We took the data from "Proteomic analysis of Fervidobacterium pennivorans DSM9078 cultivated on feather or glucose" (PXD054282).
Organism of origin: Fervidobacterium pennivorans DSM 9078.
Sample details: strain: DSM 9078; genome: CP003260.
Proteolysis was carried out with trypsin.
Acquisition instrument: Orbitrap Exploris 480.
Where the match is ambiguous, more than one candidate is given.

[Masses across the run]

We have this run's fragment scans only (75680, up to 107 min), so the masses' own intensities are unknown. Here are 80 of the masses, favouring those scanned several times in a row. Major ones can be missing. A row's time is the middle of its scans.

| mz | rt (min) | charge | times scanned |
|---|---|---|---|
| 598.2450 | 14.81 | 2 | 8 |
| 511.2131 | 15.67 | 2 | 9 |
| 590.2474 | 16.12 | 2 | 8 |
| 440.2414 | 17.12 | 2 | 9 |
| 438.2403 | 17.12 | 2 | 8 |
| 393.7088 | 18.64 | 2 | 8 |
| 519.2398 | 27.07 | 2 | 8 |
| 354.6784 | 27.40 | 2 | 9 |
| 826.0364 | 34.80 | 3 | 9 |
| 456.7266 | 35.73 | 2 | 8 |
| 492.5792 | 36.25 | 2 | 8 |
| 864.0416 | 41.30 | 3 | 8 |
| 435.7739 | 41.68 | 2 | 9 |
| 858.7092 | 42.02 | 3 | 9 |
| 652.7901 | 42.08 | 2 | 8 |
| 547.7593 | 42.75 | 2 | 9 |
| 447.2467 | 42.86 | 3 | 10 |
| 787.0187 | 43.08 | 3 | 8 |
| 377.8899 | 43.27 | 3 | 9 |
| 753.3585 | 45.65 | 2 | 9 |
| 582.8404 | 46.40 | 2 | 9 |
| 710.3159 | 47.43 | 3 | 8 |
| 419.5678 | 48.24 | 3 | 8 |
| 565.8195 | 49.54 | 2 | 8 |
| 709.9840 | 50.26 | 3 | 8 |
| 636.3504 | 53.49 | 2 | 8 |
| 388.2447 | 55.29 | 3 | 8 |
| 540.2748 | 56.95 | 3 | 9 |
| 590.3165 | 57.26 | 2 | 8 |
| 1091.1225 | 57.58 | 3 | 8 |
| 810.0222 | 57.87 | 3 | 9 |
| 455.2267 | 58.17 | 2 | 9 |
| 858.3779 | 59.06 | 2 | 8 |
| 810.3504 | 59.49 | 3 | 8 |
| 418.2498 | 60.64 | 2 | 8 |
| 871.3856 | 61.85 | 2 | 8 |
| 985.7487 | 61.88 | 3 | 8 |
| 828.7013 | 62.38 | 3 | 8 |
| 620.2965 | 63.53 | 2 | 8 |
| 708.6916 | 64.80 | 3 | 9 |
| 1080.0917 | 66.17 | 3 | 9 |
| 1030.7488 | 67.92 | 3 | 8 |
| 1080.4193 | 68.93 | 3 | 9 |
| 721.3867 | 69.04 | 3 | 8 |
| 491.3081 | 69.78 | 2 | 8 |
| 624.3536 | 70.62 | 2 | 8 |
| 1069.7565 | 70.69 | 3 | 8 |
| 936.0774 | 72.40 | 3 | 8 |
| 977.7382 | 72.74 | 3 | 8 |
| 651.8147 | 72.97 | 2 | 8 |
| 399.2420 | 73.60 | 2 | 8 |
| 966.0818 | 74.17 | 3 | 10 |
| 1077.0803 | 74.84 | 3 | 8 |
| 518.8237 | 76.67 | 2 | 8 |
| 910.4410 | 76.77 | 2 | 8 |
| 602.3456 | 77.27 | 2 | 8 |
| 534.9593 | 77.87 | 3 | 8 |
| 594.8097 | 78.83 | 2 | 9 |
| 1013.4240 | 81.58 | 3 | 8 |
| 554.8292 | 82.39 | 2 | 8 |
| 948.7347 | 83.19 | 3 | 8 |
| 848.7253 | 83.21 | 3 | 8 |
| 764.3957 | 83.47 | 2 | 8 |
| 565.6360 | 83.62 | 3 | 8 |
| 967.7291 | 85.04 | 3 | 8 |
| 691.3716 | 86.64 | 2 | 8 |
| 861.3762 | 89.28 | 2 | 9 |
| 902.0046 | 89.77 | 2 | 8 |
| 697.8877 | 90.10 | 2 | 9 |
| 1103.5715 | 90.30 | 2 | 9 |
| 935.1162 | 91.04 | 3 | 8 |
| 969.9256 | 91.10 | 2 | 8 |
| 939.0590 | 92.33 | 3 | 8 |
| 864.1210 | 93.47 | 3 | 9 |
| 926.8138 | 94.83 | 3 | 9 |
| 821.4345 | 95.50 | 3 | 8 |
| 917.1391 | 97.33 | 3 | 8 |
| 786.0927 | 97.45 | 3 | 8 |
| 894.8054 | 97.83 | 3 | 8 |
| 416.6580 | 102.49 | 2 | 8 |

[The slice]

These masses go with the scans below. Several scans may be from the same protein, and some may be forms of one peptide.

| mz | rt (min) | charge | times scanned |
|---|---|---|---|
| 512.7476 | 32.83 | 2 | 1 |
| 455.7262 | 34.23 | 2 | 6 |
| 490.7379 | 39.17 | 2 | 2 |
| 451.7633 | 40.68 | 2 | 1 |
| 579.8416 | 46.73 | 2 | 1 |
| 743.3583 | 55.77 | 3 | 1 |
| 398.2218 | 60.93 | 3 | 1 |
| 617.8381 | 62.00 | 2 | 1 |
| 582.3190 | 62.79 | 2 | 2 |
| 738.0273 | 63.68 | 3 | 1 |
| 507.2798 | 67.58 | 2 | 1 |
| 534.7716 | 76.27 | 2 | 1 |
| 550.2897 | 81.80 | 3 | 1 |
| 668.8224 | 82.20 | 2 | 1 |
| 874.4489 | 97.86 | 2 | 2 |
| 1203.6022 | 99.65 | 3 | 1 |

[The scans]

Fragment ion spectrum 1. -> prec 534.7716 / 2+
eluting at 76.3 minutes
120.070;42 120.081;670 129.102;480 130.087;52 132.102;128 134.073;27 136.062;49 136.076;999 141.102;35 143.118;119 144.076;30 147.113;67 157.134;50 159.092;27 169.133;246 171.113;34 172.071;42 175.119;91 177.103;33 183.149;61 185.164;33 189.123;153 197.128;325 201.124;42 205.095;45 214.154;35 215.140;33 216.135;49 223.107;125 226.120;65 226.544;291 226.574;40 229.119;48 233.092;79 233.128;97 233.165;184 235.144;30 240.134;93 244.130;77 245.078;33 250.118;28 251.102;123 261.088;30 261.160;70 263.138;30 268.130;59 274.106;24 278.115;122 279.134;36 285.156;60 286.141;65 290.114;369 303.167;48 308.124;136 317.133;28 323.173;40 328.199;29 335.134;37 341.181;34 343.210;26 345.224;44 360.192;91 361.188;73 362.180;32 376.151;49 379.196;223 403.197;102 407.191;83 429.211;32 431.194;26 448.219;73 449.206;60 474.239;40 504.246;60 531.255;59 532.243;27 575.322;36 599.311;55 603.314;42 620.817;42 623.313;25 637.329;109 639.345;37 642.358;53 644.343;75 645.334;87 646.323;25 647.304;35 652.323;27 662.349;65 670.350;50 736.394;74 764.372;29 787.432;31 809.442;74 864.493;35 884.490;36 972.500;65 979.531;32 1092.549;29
Peaks accounted for:
132.102 y_1 +L
189.123 y_2 +G
303.167 y_3 +N
662.349 y_6 +PVY
251.102 b_2 +YS
308.124 b_3 +G
407.191 b_4 +V
504.246 b_5 +P
603.314 b_6 +V
171.113 y_2-18
285.156 y_3-18
286.141 y_3-17
448.219 y_4-18
449.206 y_4-17
233.092 b_2-18
290.114 b_3-18
223.107 a_2
379.196 a_4
575.322 a_6
226.120 internal SGV-18
244.130 internal SGV
335.134 internal YNG
341.181 internal SGVP
360.192 internal PVY
531.255 internal PVYNG
136.076 Y immonium
Candidate: YSGVPVYNGL
Confidence: near certain, 99%

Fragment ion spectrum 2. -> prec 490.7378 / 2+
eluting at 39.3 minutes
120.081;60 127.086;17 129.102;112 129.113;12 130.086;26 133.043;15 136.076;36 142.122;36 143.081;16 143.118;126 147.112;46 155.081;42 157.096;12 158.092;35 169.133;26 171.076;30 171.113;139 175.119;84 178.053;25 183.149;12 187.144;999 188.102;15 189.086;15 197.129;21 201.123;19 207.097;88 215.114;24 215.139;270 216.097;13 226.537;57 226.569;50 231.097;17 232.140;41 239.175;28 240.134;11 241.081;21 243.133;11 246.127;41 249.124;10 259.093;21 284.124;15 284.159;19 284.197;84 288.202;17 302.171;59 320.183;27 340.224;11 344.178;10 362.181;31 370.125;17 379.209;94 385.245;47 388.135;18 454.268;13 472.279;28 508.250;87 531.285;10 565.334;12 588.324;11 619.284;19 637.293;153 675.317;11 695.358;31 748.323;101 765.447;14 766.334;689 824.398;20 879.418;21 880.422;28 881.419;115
Peaks accounted for:
175.119 y_1 +R
232.140 y_2 +G
379.209 y_3 +F
508.250 y_4 +E
637.293 y_5 +E
766.334 y_6 +E
879.418 y_7 +I
215.139 b_2 +TI
344.178 b_3 +E
158.092 y_1-17
215.114 y_2-17
362.181 y_3-17
619.284 y_5-18
748.323 y_6-18
197.129 b_2-18
187.144 a_2
231.097 internal EE-28
241.081 internal EE-18
243.133 internal IE
259.093 internal EE
370.125 internal EEE-18
388.135 internal EEE
120.081 F immonium
129.113 R immonium
Candidate: TIEEEFGR
Confidence: near certain, 99%

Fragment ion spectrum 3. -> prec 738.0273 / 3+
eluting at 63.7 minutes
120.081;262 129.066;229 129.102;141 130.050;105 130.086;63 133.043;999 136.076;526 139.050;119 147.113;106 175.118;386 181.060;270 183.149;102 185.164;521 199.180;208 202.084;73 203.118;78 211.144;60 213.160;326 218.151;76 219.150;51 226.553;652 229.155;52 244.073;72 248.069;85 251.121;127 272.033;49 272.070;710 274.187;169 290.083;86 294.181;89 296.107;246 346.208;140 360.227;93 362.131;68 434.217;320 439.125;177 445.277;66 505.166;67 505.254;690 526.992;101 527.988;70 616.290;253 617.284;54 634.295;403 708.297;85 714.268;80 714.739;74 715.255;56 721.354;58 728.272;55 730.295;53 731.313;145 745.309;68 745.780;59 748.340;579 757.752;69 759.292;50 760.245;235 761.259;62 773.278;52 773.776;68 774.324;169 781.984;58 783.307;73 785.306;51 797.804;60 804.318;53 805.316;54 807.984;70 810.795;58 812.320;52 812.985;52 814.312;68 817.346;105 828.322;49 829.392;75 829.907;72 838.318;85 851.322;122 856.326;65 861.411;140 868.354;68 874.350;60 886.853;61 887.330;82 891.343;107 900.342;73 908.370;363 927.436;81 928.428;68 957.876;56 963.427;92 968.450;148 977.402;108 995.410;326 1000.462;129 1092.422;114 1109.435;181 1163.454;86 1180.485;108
Peaks accounted for:
147.113 y_1 +K
218.151 y_2 +A
346.208 y_4 +GA
445.277 y_5 +V
861.411 y_17^2+
1000.462 y_19^2+ +FM
213.160 b_2 +LV
360.227 b_3 +F
129.102 y_1-18
130.086 y_1-17
185.164 a_2
120.081 F immonium
Candidate: LVFMGDGRNNMANSLM[+15.9949]VGAAK
Confidence: toss-up, 50%
Other candidates: LVFMGDGRNNM[+15.9949]ANSLMVGAAK (toss-up, 40%)
These differ only in where the modification sits.

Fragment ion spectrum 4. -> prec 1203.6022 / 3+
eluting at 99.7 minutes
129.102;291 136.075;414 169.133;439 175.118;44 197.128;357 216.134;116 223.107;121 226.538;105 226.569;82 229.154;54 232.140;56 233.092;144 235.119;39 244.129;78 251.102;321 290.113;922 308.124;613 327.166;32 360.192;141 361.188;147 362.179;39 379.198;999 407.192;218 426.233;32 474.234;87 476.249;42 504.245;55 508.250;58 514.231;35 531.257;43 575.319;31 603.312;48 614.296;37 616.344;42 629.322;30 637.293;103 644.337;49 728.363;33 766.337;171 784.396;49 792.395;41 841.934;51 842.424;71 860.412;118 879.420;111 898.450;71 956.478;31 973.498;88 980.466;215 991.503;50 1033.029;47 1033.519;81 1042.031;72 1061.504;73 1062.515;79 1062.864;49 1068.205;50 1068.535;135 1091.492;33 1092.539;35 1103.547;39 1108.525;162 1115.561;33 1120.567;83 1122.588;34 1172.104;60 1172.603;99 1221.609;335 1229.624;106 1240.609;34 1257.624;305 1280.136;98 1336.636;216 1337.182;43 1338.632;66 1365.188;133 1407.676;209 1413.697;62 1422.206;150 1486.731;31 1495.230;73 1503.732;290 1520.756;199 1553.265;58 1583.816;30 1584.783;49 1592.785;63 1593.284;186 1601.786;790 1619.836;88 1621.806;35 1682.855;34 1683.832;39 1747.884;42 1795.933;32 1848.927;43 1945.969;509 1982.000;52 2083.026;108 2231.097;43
Against scan 1, the neutral mass is about 2540.26 Da heavier. Shared peaks include that scan's b_2, b_3, b_4, b_5 and b_6.
Peaks accounted for:
175.118 y_1 +R
232.140 y_2 +G
508.250 y_4 +EF
637.293 y_5 +E
766.337 y_6 +E
879.420 y_7 +I
980.466 y_8 +T
1108.525 y_9 +Q
1221.609 y_10 +L
1336.636 y_11 +D
1407.676 y_12 +A
1520.756 y_13 +L
1619.836 y_14 +V
1747.884 y_15 +Q
1848.927 y_16 +T
1945.969 y_17 +P
973.498 y_17^2+
2083.026 y_18 +H
1042.031 y_18^2+
1115.561 y_19^2+ +F
1172.104 y_20^2+ +L
1229.624 y_21^2+ +D
1280.136 y_22^2+ +T
1365.188 y_24^2+ +GL
1503.732 y_26^2+ +YN
1553.265 y_27^2+ +V
1601.786 y_28^2+ +P
251.102 b_2 +YS
308.124 b_3 +G
407.192 b_4 +V
504.245 b_5 +P
603.312 b_6 +V
362.179 y_3-17
1091.492 y_9-17
1033.029 y_18-18^2+
1495.230 y_26-17^2+
1592.785 y_28-18^2+
1593.284 y_28-17^2+
233.092 b_2-18
290.113 b_3-18
223.107 a_2
379.198 a_4
476.249 a_5
575.319 a_6
169.133 internal VP-28
197.128 internal VP
235.119 internal HP
244.129 internal SGV
327.166 internal PTQ
360.192 internal PVY
426.233 internal PTQV
474.234 internal PVYN
531.257 internal PVYNG
644.337 internal PVYNGL
136.075 Y immonium
1172.603 y_20^2+ isotope
Candidate: YSGVPVYNGLTDLFHPTQVLADLQTIEEEFGR
Confidence: near certain, 99%

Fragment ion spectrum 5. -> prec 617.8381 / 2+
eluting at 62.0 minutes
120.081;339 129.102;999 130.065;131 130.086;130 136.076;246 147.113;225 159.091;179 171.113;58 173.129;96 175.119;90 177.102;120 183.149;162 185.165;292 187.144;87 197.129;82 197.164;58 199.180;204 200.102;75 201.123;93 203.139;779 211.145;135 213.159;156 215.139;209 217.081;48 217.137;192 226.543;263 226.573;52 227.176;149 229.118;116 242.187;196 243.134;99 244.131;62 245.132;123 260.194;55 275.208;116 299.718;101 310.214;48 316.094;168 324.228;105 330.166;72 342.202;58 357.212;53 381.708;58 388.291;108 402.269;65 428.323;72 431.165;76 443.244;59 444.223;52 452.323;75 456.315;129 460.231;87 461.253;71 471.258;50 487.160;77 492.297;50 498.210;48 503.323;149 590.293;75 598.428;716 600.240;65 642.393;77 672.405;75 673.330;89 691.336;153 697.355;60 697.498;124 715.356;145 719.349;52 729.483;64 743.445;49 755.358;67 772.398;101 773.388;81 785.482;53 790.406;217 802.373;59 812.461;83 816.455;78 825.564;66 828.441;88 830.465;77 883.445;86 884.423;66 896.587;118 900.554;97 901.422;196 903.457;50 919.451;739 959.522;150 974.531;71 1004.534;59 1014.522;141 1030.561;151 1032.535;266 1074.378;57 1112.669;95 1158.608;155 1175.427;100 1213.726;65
Peaks accounted for:
203.139 y_2 +LA
1030.561 y_9
461.253 b_4
590.293 b_5 +E
691.336 b_6 +T
790.406 b_7 +V
919.451 b_8 +E
460.231 b_8^2+
1032.535 b_9 +I
443.244 b_4-18
444.223 b_4-17
673.330 b_6-18
772.398 b_7-18
773.388 b_7-17
1014.522 b_9-18
177.102 a_2
1004.534 a_9
330.166 internal ETV
342.202 internal VEI
120.081 F immonium
Candidate: GFKQETVEILA
Confidence: near certain, 99%

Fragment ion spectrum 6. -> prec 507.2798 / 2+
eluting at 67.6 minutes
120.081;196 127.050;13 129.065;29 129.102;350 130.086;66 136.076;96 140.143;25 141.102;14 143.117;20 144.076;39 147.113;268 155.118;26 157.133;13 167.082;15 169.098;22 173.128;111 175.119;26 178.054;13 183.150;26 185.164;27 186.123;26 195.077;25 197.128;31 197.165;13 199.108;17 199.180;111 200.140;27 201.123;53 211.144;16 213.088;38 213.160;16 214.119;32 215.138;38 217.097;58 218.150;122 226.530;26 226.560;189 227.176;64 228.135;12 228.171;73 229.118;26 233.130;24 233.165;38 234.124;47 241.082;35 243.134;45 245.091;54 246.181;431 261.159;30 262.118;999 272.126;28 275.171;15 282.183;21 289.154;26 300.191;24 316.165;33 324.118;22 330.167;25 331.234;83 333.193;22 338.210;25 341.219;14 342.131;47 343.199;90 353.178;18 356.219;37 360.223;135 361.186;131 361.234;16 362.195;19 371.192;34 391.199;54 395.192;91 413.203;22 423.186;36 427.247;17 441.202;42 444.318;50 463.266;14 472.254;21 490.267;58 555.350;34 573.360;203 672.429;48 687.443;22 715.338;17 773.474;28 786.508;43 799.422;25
Peaks accounted for:
147.113 y_1 +K
218.150 y_2 +A
331.234 y_3 +L
444.318 y_4 +I
573.360 y_5 +E
672.429 y_6 +V
773.474 y_7 +T
241.082 b_2 +[-17.0265]-QE
342.131 b_3 +T
441.202 b_4 +V
129.102 y_1-18
130.086 y_1-17
200.140 y_2-18
201.123 y_2-17
555.350 y_5-18
324.118 b_3-18
423.186 b_4-18
213.088 a_2
413.203 a_4
330.167 internal ETV
338.210 internal EIL-18
356.219 internal EIL
Candidate: [-17.0265]-QETVEILAK
Confidence: near certain, 99%

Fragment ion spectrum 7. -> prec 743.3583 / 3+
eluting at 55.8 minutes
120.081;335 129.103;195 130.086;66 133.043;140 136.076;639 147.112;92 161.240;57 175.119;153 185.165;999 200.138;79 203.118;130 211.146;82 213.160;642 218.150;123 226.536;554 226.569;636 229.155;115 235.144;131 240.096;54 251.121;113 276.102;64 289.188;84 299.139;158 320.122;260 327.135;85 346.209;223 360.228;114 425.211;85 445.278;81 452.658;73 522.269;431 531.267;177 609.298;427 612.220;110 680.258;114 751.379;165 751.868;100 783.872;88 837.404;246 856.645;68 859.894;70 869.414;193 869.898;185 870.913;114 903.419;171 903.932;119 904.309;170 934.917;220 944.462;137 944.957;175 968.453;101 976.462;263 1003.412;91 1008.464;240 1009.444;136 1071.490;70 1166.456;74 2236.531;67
Peaks accounted for:
147.112 y_1 +K
218.150 y_2 +A
289.188 y_3 +A
346.209 y_4 +G
445.278 y_5 +V
869.414 y_17^2+
934.917 y_18^2+ +M
1008.464 y_19^2+ +F
213.160 b_2 +LV
360.228 b_3 +F
129.103 y_1-18
130.086 y_1-17
200.138 y_2-18
837.404 y_17-64^2+
976.462 y_19-64^2+
185.165 a_2
120.081 F immonium
Candidate: LVFMGDGRNNM[+15.9949]ANSLM[+15.9949]VGAAK
Confidence: very likely, 85%

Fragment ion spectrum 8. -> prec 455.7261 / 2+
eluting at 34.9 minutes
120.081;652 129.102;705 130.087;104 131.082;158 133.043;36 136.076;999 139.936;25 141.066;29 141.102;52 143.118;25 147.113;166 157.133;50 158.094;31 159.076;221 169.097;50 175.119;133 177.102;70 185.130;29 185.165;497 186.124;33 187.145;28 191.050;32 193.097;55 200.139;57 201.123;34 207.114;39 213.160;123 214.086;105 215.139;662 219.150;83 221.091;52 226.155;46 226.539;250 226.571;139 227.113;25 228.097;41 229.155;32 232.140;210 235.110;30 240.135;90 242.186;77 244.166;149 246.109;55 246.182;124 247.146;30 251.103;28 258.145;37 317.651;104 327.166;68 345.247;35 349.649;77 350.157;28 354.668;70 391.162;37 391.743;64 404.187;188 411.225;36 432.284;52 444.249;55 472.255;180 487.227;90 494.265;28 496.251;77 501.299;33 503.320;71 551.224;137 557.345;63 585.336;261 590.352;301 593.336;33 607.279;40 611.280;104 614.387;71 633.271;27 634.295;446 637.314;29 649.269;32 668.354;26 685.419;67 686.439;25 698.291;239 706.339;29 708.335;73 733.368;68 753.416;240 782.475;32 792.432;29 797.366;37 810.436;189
Peaks accounted for:
175.119 y_1 +R
232.140 y_2 +G
404.187 y_4 +GD
551.224 y_5 +M[+15.9949]
698.291 y_6 +F
349.649 y_6^2+
797.366 y_7 +V
213.160 b_2 +LV
158.094 y_1-17
487.227 y_5-64
634.295 y_6-64
317.651 y_6-64^2+
185.165 a_2
120.081 F immonium
Candidate: LVFM[+15.9949]GDGR
Confidence: near certain, 99%

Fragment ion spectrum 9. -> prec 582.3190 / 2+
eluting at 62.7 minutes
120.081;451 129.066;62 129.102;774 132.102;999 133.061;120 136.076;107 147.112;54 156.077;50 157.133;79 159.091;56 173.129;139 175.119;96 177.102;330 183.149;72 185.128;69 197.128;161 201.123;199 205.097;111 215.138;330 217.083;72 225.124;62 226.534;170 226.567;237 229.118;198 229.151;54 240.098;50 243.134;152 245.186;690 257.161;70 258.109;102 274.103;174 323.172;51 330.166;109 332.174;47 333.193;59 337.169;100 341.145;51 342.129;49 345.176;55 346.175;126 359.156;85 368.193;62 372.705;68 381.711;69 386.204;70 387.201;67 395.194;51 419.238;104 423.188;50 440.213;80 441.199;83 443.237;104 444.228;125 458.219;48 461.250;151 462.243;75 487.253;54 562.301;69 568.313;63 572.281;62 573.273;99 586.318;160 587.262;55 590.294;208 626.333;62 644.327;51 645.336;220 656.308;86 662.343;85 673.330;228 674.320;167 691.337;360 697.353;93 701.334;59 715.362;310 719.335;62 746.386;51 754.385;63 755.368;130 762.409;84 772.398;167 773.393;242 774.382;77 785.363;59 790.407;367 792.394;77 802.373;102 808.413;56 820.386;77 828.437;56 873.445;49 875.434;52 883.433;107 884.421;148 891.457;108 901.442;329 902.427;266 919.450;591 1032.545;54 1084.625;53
Relative to scan 5, the neutral mass is about 71.04 Da lighter. Recurring here: scan 5's b_4, b_5, b_6, b_7, b_8 and b_9. Shifted by that mass: scan 5's y_2 to 132.102 (y_1 here).
Peaks accounted for:
132.102 y_1 +L
245.186 y_2 +I
205.097 b_2 +GF
333.193 b_3 +K
461.250 b_4 +Q
590.294 b_5 +E
691.337 b_6 +T
346.175 b_6^2+
790.407 b_7 +V
919.450 b_8 +E
1032.545 b_9 +I
443.237 b_4-18
444.228 b_4-17
572.281 b_5-18
573.273 b_5-17
673.330 b_6-18
674.320 b_6-17
337.169 b_6-18^2+
772.398 b_7-18
901.442 b_8-18
902.427 b_8-17
177.102 a_2
562.301 a_5
762.409 a_7
891.457 a_8
173.129 internal TV-28
201.123 internal TV
215.138 internal EI-28
225.124 internal EI-18
229.118 internal VE
240.098 internal QE-18
243.134 internal EI
257.161 internal KQ
258.109 internal QE
330.166 internal ETV
341.145 internal QET-18
359.156 internal QET
368.193 internal KQE-18
386.204 internal KQE
487.253 internal KQET
120.081 F immonium
Candidate: GFKQETVEIL
Confidence: near certain, 99%

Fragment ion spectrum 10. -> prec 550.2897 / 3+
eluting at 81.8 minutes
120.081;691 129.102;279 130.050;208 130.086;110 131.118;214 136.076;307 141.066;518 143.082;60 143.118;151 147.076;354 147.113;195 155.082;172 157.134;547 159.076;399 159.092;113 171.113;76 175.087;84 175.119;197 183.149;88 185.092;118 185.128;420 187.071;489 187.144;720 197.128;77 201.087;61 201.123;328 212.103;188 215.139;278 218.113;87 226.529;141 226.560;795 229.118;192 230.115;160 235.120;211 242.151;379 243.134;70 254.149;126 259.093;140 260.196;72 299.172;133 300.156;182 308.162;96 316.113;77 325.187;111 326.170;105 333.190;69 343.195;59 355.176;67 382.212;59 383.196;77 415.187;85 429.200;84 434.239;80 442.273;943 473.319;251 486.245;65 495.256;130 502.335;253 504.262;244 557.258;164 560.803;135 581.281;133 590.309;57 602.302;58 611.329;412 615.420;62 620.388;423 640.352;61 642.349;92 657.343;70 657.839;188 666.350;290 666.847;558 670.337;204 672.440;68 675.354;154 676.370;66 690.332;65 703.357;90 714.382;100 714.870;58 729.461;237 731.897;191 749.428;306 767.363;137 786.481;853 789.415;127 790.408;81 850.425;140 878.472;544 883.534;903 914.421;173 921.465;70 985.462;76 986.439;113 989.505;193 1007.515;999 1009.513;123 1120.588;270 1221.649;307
Peaks accounted for:
147.113 y_1 +K
260.196 y_2 +L
473.319 y_4 +GR
620.388 y_5 +F
749.428 y_6 +E
878.472 y_7 +E
1007.515 y_8 +E
504.262 y_8^2+
1120.588 y_9 +I
560.803 y_9^2+
1221.649 y_10 +T
611.329 y_10^2+
675.354 y_11^2+ +Q
731.897 y_12^2+ +L
789.415 y_13^2+ +D
187.071 b_2 +AD
300.156 b_3 +L
642.349 b_6 +QTI
129.102 y_1-18
130.086 y_1-17
989.505 y_8-18
495.256 y_8-18^2+
666.350 y_11-18^2+
666.847 y_11-17^2+
159.076 a_2
325.187 internal LQT-18
343.195 internal LQT
120.081 F immonium
Candidate: ADLQTIEEEFGRLK
Confidence: near certain, 99%

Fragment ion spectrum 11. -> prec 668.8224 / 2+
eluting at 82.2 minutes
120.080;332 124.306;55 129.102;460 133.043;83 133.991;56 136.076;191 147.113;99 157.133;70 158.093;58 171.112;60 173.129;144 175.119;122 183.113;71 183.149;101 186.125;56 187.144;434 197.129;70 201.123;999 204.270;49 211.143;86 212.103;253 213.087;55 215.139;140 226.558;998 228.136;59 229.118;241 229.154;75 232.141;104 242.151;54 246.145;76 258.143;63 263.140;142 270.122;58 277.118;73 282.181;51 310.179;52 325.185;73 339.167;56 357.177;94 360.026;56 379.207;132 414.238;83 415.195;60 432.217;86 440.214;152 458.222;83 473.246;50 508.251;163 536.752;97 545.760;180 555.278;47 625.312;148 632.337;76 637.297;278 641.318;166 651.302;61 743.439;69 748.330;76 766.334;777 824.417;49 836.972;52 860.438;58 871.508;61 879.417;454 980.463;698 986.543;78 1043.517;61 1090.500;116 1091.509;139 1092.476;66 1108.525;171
Relative to scan 2, this peptide measures about 356.17 Da heavier. Shared peaks include scan 2's y_1, y_2, y_3, y_4, y_5, y_6 and y_7.
Peaks accounted for:
175.119 y_1 +R
232.141 y_2 +G
379.207 y_3 +F
508.251 y_4 +E
637.297 y_5 +E
766.334 y_6 +E
879.417 y_7 +I
440.214 y_7^2+
980.463 y_8 +T
1108.525 y_9 +Q
229.118 b_2 +DL
357.177 b_3 +Q
458.222 b_4 +T
158.093 y_1-17
748.330 y_6-18
1090.500 y_9-18
1091.509 y_9-17
545.760 y_9-18^2+
339.167 b_3-18
201.123 a_2
187.144 internal TI-28
197.129 internal TI-18
215.139 internal TI
242.151 internal LQ
277.118 internal EF
120.080 F immonium
Candidate: DLQTIEEEFGR
Confidence: near certain, 99%

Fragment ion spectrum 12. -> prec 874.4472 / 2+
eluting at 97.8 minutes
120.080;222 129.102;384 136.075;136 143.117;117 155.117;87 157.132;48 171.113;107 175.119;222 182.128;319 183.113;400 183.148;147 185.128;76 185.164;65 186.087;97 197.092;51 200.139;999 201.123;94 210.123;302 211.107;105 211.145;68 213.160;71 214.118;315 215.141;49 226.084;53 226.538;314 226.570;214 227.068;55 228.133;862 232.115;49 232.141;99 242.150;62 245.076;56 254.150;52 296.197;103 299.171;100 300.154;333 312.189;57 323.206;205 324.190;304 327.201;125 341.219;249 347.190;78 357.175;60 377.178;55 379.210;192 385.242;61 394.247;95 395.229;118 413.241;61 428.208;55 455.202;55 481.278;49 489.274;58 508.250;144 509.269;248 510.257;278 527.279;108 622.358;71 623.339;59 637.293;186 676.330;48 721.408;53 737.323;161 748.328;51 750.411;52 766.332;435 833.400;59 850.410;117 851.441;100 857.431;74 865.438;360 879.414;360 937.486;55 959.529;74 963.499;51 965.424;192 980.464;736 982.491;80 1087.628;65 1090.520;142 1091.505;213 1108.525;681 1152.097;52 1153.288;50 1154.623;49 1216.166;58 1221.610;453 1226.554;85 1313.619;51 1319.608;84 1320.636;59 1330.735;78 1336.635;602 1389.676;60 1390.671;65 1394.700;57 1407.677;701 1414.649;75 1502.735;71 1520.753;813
Relative to scan 11, this peptide measures about 411.25 Da heavier. Recurring here: that scan's y_2, y_3, y_4, y_5, y_6, y_7, y_8 and y_9.
Peaks accounted for:
175.119 y_1 +R
232.141 y_2 +G
379.210 y_3 +F
508.250 y_4 +E
637.293 y_5 +E
766.332 y_6 +E
879.414 y_7 +I
980.464 y_8 +T
1108.525 y_9 +Q
1221.610 y_10 +L
1336.635 y_11 +D
1407.677 y_12 +A
1520.753 y_13 +L
228.133 b_2 +QV
341.219 b_3 +L
527.279 b_5 +AD
748.328 y_6-18
1090.520 y_9-18
1091.505 y_9-17
1319.608 y_11-17
1389.676 y_12-18
1502.735 y_13-18
210.123 b_2-18
211.107 b_2-17
323.206 b_3-18
324.190 b_3-17
394.247 b_4-18
395.229 b_4-17
509.269 b_5-18
510.257 b_5-17
622.358 b_6-18
623.339 b_6-17
750.411 b_7-18
200.139 a_2
865.438 precursor-18^2+
157.132 internal LA-28
185.128 internal LA
185.164 internal VL-28
213.160 internal VL
215.141 internal TI
242.150 internal LQ
300.154 internal LAD
357.175 internal DLQ
413.241 internal LADL
120.080 F immonium
1390.671 y_12-18 isotope
Candidate: QVLADLQTIEEEFGR
Confidence: near certain, 99%

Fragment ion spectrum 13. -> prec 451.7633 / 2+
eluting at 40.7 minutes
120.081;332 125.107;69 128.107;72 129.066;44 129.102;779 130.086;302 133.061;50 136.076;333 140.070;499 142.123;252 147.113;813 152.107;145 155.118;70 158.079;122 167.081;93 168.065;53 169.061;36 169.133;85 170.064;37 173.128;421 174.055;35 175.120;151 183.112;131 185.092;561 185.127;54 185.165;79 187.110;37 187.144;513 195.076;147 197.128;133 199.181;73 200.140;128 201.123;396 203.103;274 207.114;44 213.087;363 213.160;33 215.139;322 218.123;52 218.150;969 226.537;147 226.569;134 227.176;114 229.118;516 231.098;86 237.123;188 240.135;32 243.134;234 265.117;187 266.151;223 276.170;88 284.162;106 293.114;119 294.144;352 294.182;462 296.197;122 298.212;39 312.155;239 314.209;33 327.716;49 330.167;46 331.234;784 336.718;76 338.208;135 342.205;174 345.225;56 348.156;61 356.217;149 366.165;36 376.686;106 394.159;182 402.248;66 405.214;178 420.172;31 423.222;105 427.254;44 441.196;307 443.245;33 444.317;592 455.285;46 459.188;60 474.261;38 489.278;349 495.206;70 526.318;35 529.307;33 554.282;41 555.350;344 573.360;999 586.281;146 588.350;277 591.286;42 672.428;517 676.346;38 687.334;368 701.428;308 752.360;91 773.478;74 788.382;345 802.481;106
Compared with scan 6, this peptide measures about 111.03 Da lighter. Shared peaks include that scan's y_1, y_2, y_3, y_4, y_5, y_6 and y_7. Moved by the same mass: scan 6's b_3 to 231.098 (b_2 here), b_4 to 330.167 (b_3 here).
Peaks accounted for:
147.113 y_1 +K
218.150 y_2 +A
331.234 y_3 +L
444.317 y_4 +I
573.360 y_5 +E
672.428 y_6 +V
336.718 y_6^2+
773.478 y_7 +T
231.098 b_2 +ET
330.167 b_3 +V
129.102 y_1-18
130.086 y_1-17
200.140 y_2-18
201.123 y_2-17
314.209 y_3-17
555.350 y_5-18
327.716 y_6-18^2+
213.087 b_2-18
312.155 b_3-18
441.196 b_4-18
554.282 b_5-18
203.103 a_2
443.245 precursor-17^2+
298.212 internal ILA
338.208 internal EIL-18
342.205 internal VEI
356.217 internal EIL
427.254 internal EILA
455.285 internal VEIL
Candidate: ETVEILAK
Confidence: near certain, 99%

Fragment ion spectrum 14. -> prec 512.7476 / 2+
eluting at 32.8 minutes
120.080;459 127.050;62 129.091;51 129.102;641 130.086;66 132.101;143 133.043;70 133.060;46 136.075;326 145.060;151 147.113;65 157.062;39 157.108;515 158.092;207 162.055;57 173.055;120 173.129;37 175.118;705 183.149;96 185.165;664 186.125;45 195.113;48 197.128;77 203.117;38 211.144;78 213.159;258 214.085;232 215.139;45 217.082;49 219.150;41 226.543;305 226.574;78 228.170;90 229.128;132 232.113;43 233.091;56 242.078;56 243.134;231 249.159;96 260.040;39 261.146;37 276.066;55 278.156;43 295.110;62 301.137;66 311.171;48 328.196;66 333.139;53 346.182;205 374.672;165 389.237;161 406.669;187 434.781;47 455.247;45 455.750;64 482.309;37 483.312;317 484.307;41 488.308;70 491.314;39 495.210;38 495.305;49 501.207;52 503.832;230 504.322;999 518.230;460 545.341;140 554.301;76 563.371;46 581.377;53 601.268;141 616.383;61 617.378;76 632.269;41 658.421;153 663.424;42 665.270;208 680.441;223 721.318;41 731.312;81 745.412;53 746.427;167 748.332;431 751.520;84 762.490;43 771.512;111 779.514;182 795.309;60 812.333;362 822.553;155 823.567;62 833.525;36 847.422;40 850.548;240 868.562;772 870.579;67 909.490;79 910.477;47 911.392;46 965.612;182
Against scan 8, the neutral mass is about 114.04 Da heavier. Recurring here: scan 8's b_2. Moved by the same mass, divided by the ion's charge: scan 8's y_2 to 346.182 (y_3 here), y_4 to 518.230 (y_5 here), y_5 to 665.270 (y_6 here), y_6 to 812.333 (y_7 here), y_6^2+ to 406.669 (y_7^2+ here).
Peaks accounted for:
133.060 y_1 +N
346.182 y_3 +GR
518.230 y_5 +GD
665.270 y_6 +M[+15.9949]
333.139 y_6^2+
812.333 y_7 +F
406.669 y_7^2+
911.392 y_8 +V
213.159 b_2 +LV
501.207 y_5-17
601.268 y_6-64
301.137 y_6-64^2+
748.332 y_7-64
795.309 y_7-17
374.672 y_7-64^2+
185.165 a_2
120.080 F immonium
Candidate: LVFM[+15.9949]GDGRN
Confidence: near certain, 99%

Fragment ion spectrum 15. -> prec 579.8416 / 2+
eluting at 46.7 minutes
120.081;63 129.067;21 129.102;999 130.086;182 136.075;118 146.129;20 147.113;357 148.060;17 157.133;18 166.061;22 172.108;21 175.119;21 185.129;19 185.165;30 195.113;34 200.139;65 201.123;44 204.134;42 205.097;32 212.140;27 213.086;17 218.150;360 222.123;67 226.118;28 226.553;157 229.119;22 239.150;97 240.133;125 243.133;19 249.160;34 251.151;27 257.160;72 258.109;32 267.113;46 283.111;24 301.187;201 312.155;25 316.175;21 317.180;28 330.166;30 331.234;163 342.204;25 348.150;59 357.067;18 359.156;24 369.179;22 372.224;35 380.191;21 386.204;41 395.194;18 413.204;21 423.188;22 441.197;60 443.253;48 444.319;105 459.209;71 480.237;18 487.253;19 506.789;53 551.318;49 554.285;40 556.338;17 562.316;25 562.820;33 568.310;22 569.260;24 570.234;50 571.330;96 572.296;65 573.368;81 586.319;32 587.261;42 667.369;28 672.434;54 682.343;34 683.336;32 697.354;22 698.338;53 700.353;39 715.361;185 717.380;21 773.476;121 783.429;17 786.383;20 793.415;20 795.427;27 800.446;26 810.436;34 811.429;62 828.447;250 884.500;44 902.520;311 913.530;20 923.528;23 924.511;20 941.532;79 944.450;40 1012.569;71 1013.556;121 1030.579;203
Relative to scan 13, the neutral mass is about 256.16 Da heavier. The peaks in common include that scan's y_1, y_2, y_3, y_4, y_6 and y_7. Moved by the same mass: that scan's b_2 to 487.253 (b_4 here), b_3 to 586.319 (b_5 here).
Peaks accounted for:
147.113 y_1 +K
218.150 y_2 +A
331.234 y_3 +L
444.319 y_4 +I
672.434 y_6 +VE
773.476 y_7 +T
902.520 y_8 +E
1030.579 y_9 +Q
257.160 b_2 +KQ
386.204 b_3 +E
487.253 b_4 +T
586.319 b_5 +V
715.361 b_6 +E
828.447 b_7 +I
941.532 b_8 +L
1012.569 b_9 +A
506.789 b_9^2+
129.102 y_1-18
130.086 y_1-17
200.139 y_2-18
201.123 y_2-17
556.338 y_5-17
443.253 y_8-17^2+
1013.556 y_9-17
239.150 b_2-18
240.133 b_2-17
369.179 b_3-17
568.310 b_5-18
697.354 b_6-18
698.338 b_6-17
810.436 b_7-18
923.528 b_8-18
924.511 b_8-17
800.446 a_7
913.530 a_8
571.330 precursor-17^2+
157.133 internal LA-28
185.129 internal LA
229.119 internal VE
243.133 internal EI
258.109 internal QE
312.155 internal ETV-18
330.166 internal ETV
342.204 internal VEI
359.156 internal QET
459.209 internal ETVE
Candidate: KQETVEILAK
Confidence: near certain, 99%

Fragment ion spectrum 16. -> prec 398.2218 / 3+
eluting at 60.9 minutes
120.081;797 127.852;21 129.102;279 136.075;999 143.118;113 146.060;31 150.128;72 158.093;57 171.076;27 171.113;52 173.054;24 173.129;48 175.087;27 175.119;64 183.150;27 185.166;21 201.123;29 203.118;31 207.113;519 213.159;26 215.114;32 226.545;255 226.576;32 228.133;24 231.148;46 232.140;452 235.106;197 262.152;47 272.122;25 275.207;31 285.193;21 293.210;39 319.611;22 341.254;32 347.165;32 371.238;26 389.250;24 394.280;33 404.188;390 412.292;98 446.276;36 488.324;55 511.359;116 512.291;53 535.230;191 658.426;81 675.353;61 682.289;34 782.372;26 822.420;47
Against scan 8, the neutral mass is about 282.21 Da heavier. The peaks in common include that scan's y_1, y_2 and y_4.
Peaks accounted for:
175.119 y_1 +R
232.140 y_2 +G
347.165 y_3 +D
404.188 y_4 +G
535.230 y_5 +M
682.289 y_6 +F
171.113 b_2 +GI
412.292 b_4 +KL
511.359 b_5 +V
658.426 b_6 +F
158.093 y_1-17
215.114 y_2-17
394.280 b_4-18
143.118 a_2
173.054 internal GD
185.166 internal LV-28
213.159 internal LV
341.254 internal KLV
488.324 internal KLVF
120.081 F immonium
Candidate: GIKLVFMGDGR
Confidence: near certain, 99%

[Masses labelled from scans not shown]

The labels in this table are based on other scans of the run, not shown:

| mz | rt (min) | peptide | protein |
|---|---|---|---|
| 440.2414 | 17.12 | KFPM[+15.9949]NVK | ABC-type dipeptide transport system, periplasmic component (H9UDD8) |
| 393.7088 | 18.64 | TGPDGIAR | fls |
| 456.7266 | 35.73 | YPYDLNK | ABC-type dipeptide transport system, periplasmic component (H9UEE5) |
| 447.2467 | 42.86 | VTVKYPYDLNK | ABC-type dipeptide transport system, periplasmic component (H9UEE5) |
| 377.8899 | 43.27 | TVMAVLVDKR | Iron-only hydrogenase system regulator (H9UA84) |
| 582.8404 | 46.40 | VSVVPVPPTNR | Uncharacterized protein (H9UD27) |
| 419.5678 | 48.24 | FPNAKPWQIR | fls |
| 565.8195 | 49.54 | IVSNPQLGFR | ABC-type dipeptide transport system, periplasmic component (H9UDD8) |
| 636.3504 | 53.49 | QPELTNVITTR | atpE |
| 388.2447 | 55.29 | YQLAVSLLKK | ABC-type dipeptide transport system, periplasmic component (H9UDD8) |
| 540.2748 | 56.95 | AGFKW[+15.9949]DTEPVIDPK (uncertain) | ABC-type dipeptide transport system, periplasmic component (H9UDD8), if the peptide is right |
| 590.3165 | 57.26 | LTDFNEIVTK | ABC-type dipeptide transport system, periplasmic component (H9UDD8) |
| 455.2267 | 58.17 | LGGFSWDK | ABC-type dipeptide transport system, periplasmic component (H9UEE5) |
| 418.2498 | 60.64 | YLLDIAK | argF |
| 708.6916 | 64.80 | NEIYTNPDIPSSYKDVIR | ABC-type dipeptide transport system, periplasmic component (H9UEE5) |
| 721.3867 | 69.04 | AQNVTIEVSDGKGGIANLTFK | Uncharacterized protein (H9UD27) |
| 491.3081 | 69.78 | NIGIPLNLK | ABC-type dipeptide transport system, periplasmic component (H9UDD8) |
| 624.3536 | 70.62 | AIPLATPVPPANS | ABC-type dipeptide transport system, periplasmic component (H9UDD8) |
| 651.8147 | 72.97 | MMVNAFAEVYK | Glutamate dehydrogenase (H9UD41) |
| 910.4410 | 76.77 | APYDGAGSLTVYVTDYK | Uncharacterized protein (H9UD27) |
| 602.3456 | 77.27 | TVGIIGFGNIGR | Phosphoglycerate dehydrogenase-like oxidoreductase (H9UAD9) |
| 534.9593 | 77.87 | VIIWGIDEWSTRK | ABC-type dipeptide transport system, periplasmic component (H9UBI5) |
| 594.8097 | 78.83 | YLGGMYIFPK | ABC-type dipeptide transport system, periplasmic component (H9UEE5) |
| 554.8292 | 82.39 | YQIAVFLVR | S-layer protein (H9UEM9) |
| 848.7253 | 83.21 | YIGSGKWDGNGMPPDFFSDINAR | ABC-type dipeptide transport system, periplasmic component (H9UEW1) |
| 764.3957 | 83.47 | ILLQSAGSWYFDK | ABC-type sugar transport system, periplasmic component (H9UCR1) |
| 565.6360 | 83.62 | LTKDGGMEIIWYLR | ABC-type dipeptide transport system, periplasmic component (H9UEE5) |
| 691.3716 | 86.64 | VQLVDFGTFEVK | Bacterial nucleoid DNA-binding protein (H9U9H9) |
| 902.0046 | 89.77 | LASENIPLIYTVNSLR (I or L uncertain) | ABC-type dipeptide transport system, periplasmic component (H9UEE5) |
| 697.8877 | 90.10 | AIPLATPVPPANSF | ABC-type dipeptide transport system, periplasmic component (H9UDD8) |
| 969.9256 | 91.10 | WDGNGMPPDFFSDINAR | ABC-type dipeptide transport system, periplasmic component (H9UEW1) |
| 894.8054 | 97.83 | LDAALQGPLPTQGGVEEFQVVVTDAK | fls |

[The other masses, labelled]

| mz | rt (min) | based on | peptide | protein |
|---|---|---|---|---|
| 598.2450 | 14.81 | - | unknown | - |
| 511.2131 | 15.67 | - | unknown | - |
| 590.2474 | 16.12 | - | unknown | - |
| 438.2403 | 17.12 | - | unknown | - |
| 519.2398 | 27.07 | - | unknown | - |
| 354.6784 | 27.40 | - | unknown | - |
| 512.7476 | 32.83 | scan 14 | LVFM[+15.9949]GDGRN | argF |
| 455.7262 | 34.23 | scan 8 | LVFM[+15.9949]GDGR | argF |
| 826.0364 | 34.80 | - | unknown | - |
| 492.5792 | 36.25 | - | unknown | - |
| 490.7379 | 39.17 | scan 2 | TIEEEFGR | argF |
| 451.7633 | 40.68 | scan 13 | ETVEILAK | argF |
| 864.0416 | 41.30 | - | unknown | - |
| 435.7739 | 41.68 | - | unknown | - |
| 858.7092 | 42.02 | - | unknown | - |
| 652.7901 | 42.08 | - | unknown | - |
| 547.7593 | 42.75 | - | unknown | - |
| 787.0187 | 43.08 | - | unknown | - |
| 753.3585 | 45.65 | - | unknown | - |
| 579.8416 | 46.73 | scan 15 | KQETVEILAK | argF |
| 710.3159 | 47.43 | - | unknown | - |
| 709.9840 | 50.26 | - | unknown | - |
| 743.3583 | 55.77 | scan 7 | LVFMGDGRNNM[+15.9949]ANSLM[+15.9949]VGAAK | argF |
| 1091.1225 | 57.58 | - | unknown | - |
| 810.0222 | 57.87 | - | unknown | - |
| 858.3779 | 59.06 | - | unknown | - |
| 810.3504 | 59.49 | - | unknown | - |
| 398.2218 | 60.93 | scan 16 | GIKLVFMGDGR | argF |
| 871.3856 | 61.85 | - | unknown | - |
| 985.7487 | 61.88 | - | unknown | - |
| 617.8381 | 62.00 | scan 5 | GFKQETVEILA | argF |
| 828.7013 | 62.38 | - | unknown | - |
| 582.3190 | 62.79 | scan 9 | GFKQETVEIL | argF |
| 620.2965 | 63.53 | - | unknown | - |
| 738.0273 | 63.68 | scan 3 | LVFMGDGRNNMANSLM[+15.9949]VGAAK (site uncertain) | argF |
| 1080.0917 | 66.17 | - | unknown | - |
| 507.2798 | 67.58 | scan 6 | [-17.0265]-QETVEILAK | argF |
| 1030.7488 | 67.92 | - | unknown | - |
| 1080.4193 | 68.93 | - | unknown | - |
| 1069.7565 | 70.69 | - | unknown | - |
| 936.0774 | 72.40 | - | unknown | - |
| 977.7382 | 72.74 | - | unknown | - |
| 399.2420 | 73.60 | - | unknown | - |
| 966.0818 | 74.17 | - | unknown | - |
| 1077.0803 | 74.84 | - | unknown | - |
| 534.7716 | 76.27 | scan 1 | YSGVPVYNGL | argF |
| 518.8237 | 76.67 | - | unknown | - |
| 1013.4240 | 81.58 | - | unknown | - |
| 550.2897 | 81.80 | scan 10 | ADLQTIEEEFGRLK | argF |
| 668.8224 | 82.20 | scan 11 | DLQTIEEEFGR | argF |
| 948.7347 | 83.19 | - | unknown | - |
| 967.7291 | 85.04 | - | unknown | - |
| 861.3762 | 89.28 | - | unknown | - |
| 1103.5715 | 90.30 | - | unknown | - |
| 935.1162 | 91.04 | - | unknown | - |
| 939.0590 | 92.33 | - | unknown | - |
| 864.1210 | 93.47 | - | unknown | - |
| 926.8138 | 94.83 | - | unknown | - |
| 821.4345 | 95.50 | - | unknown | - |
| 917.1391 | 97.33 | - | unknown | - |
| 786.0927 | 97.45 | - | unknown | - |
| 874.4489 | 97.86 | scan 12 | QVLADLQTIEEEFGR | argF |
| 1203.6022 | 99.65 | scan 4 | YSGVPVYNGLTDLFHPTQVLADLQTIEEEFGR | argF |
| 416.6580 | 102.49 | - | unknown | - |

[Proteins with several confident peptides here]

- Scans 1, 2, 3, 4, 5, 6, 7, 8, 9, 10, 11, 12, 13, 14, 15 and 16: 15 peptides of Ornithine carbamoyltransferase (argF, H9UC34). These scans cover residues 109-178 of its 313 residues.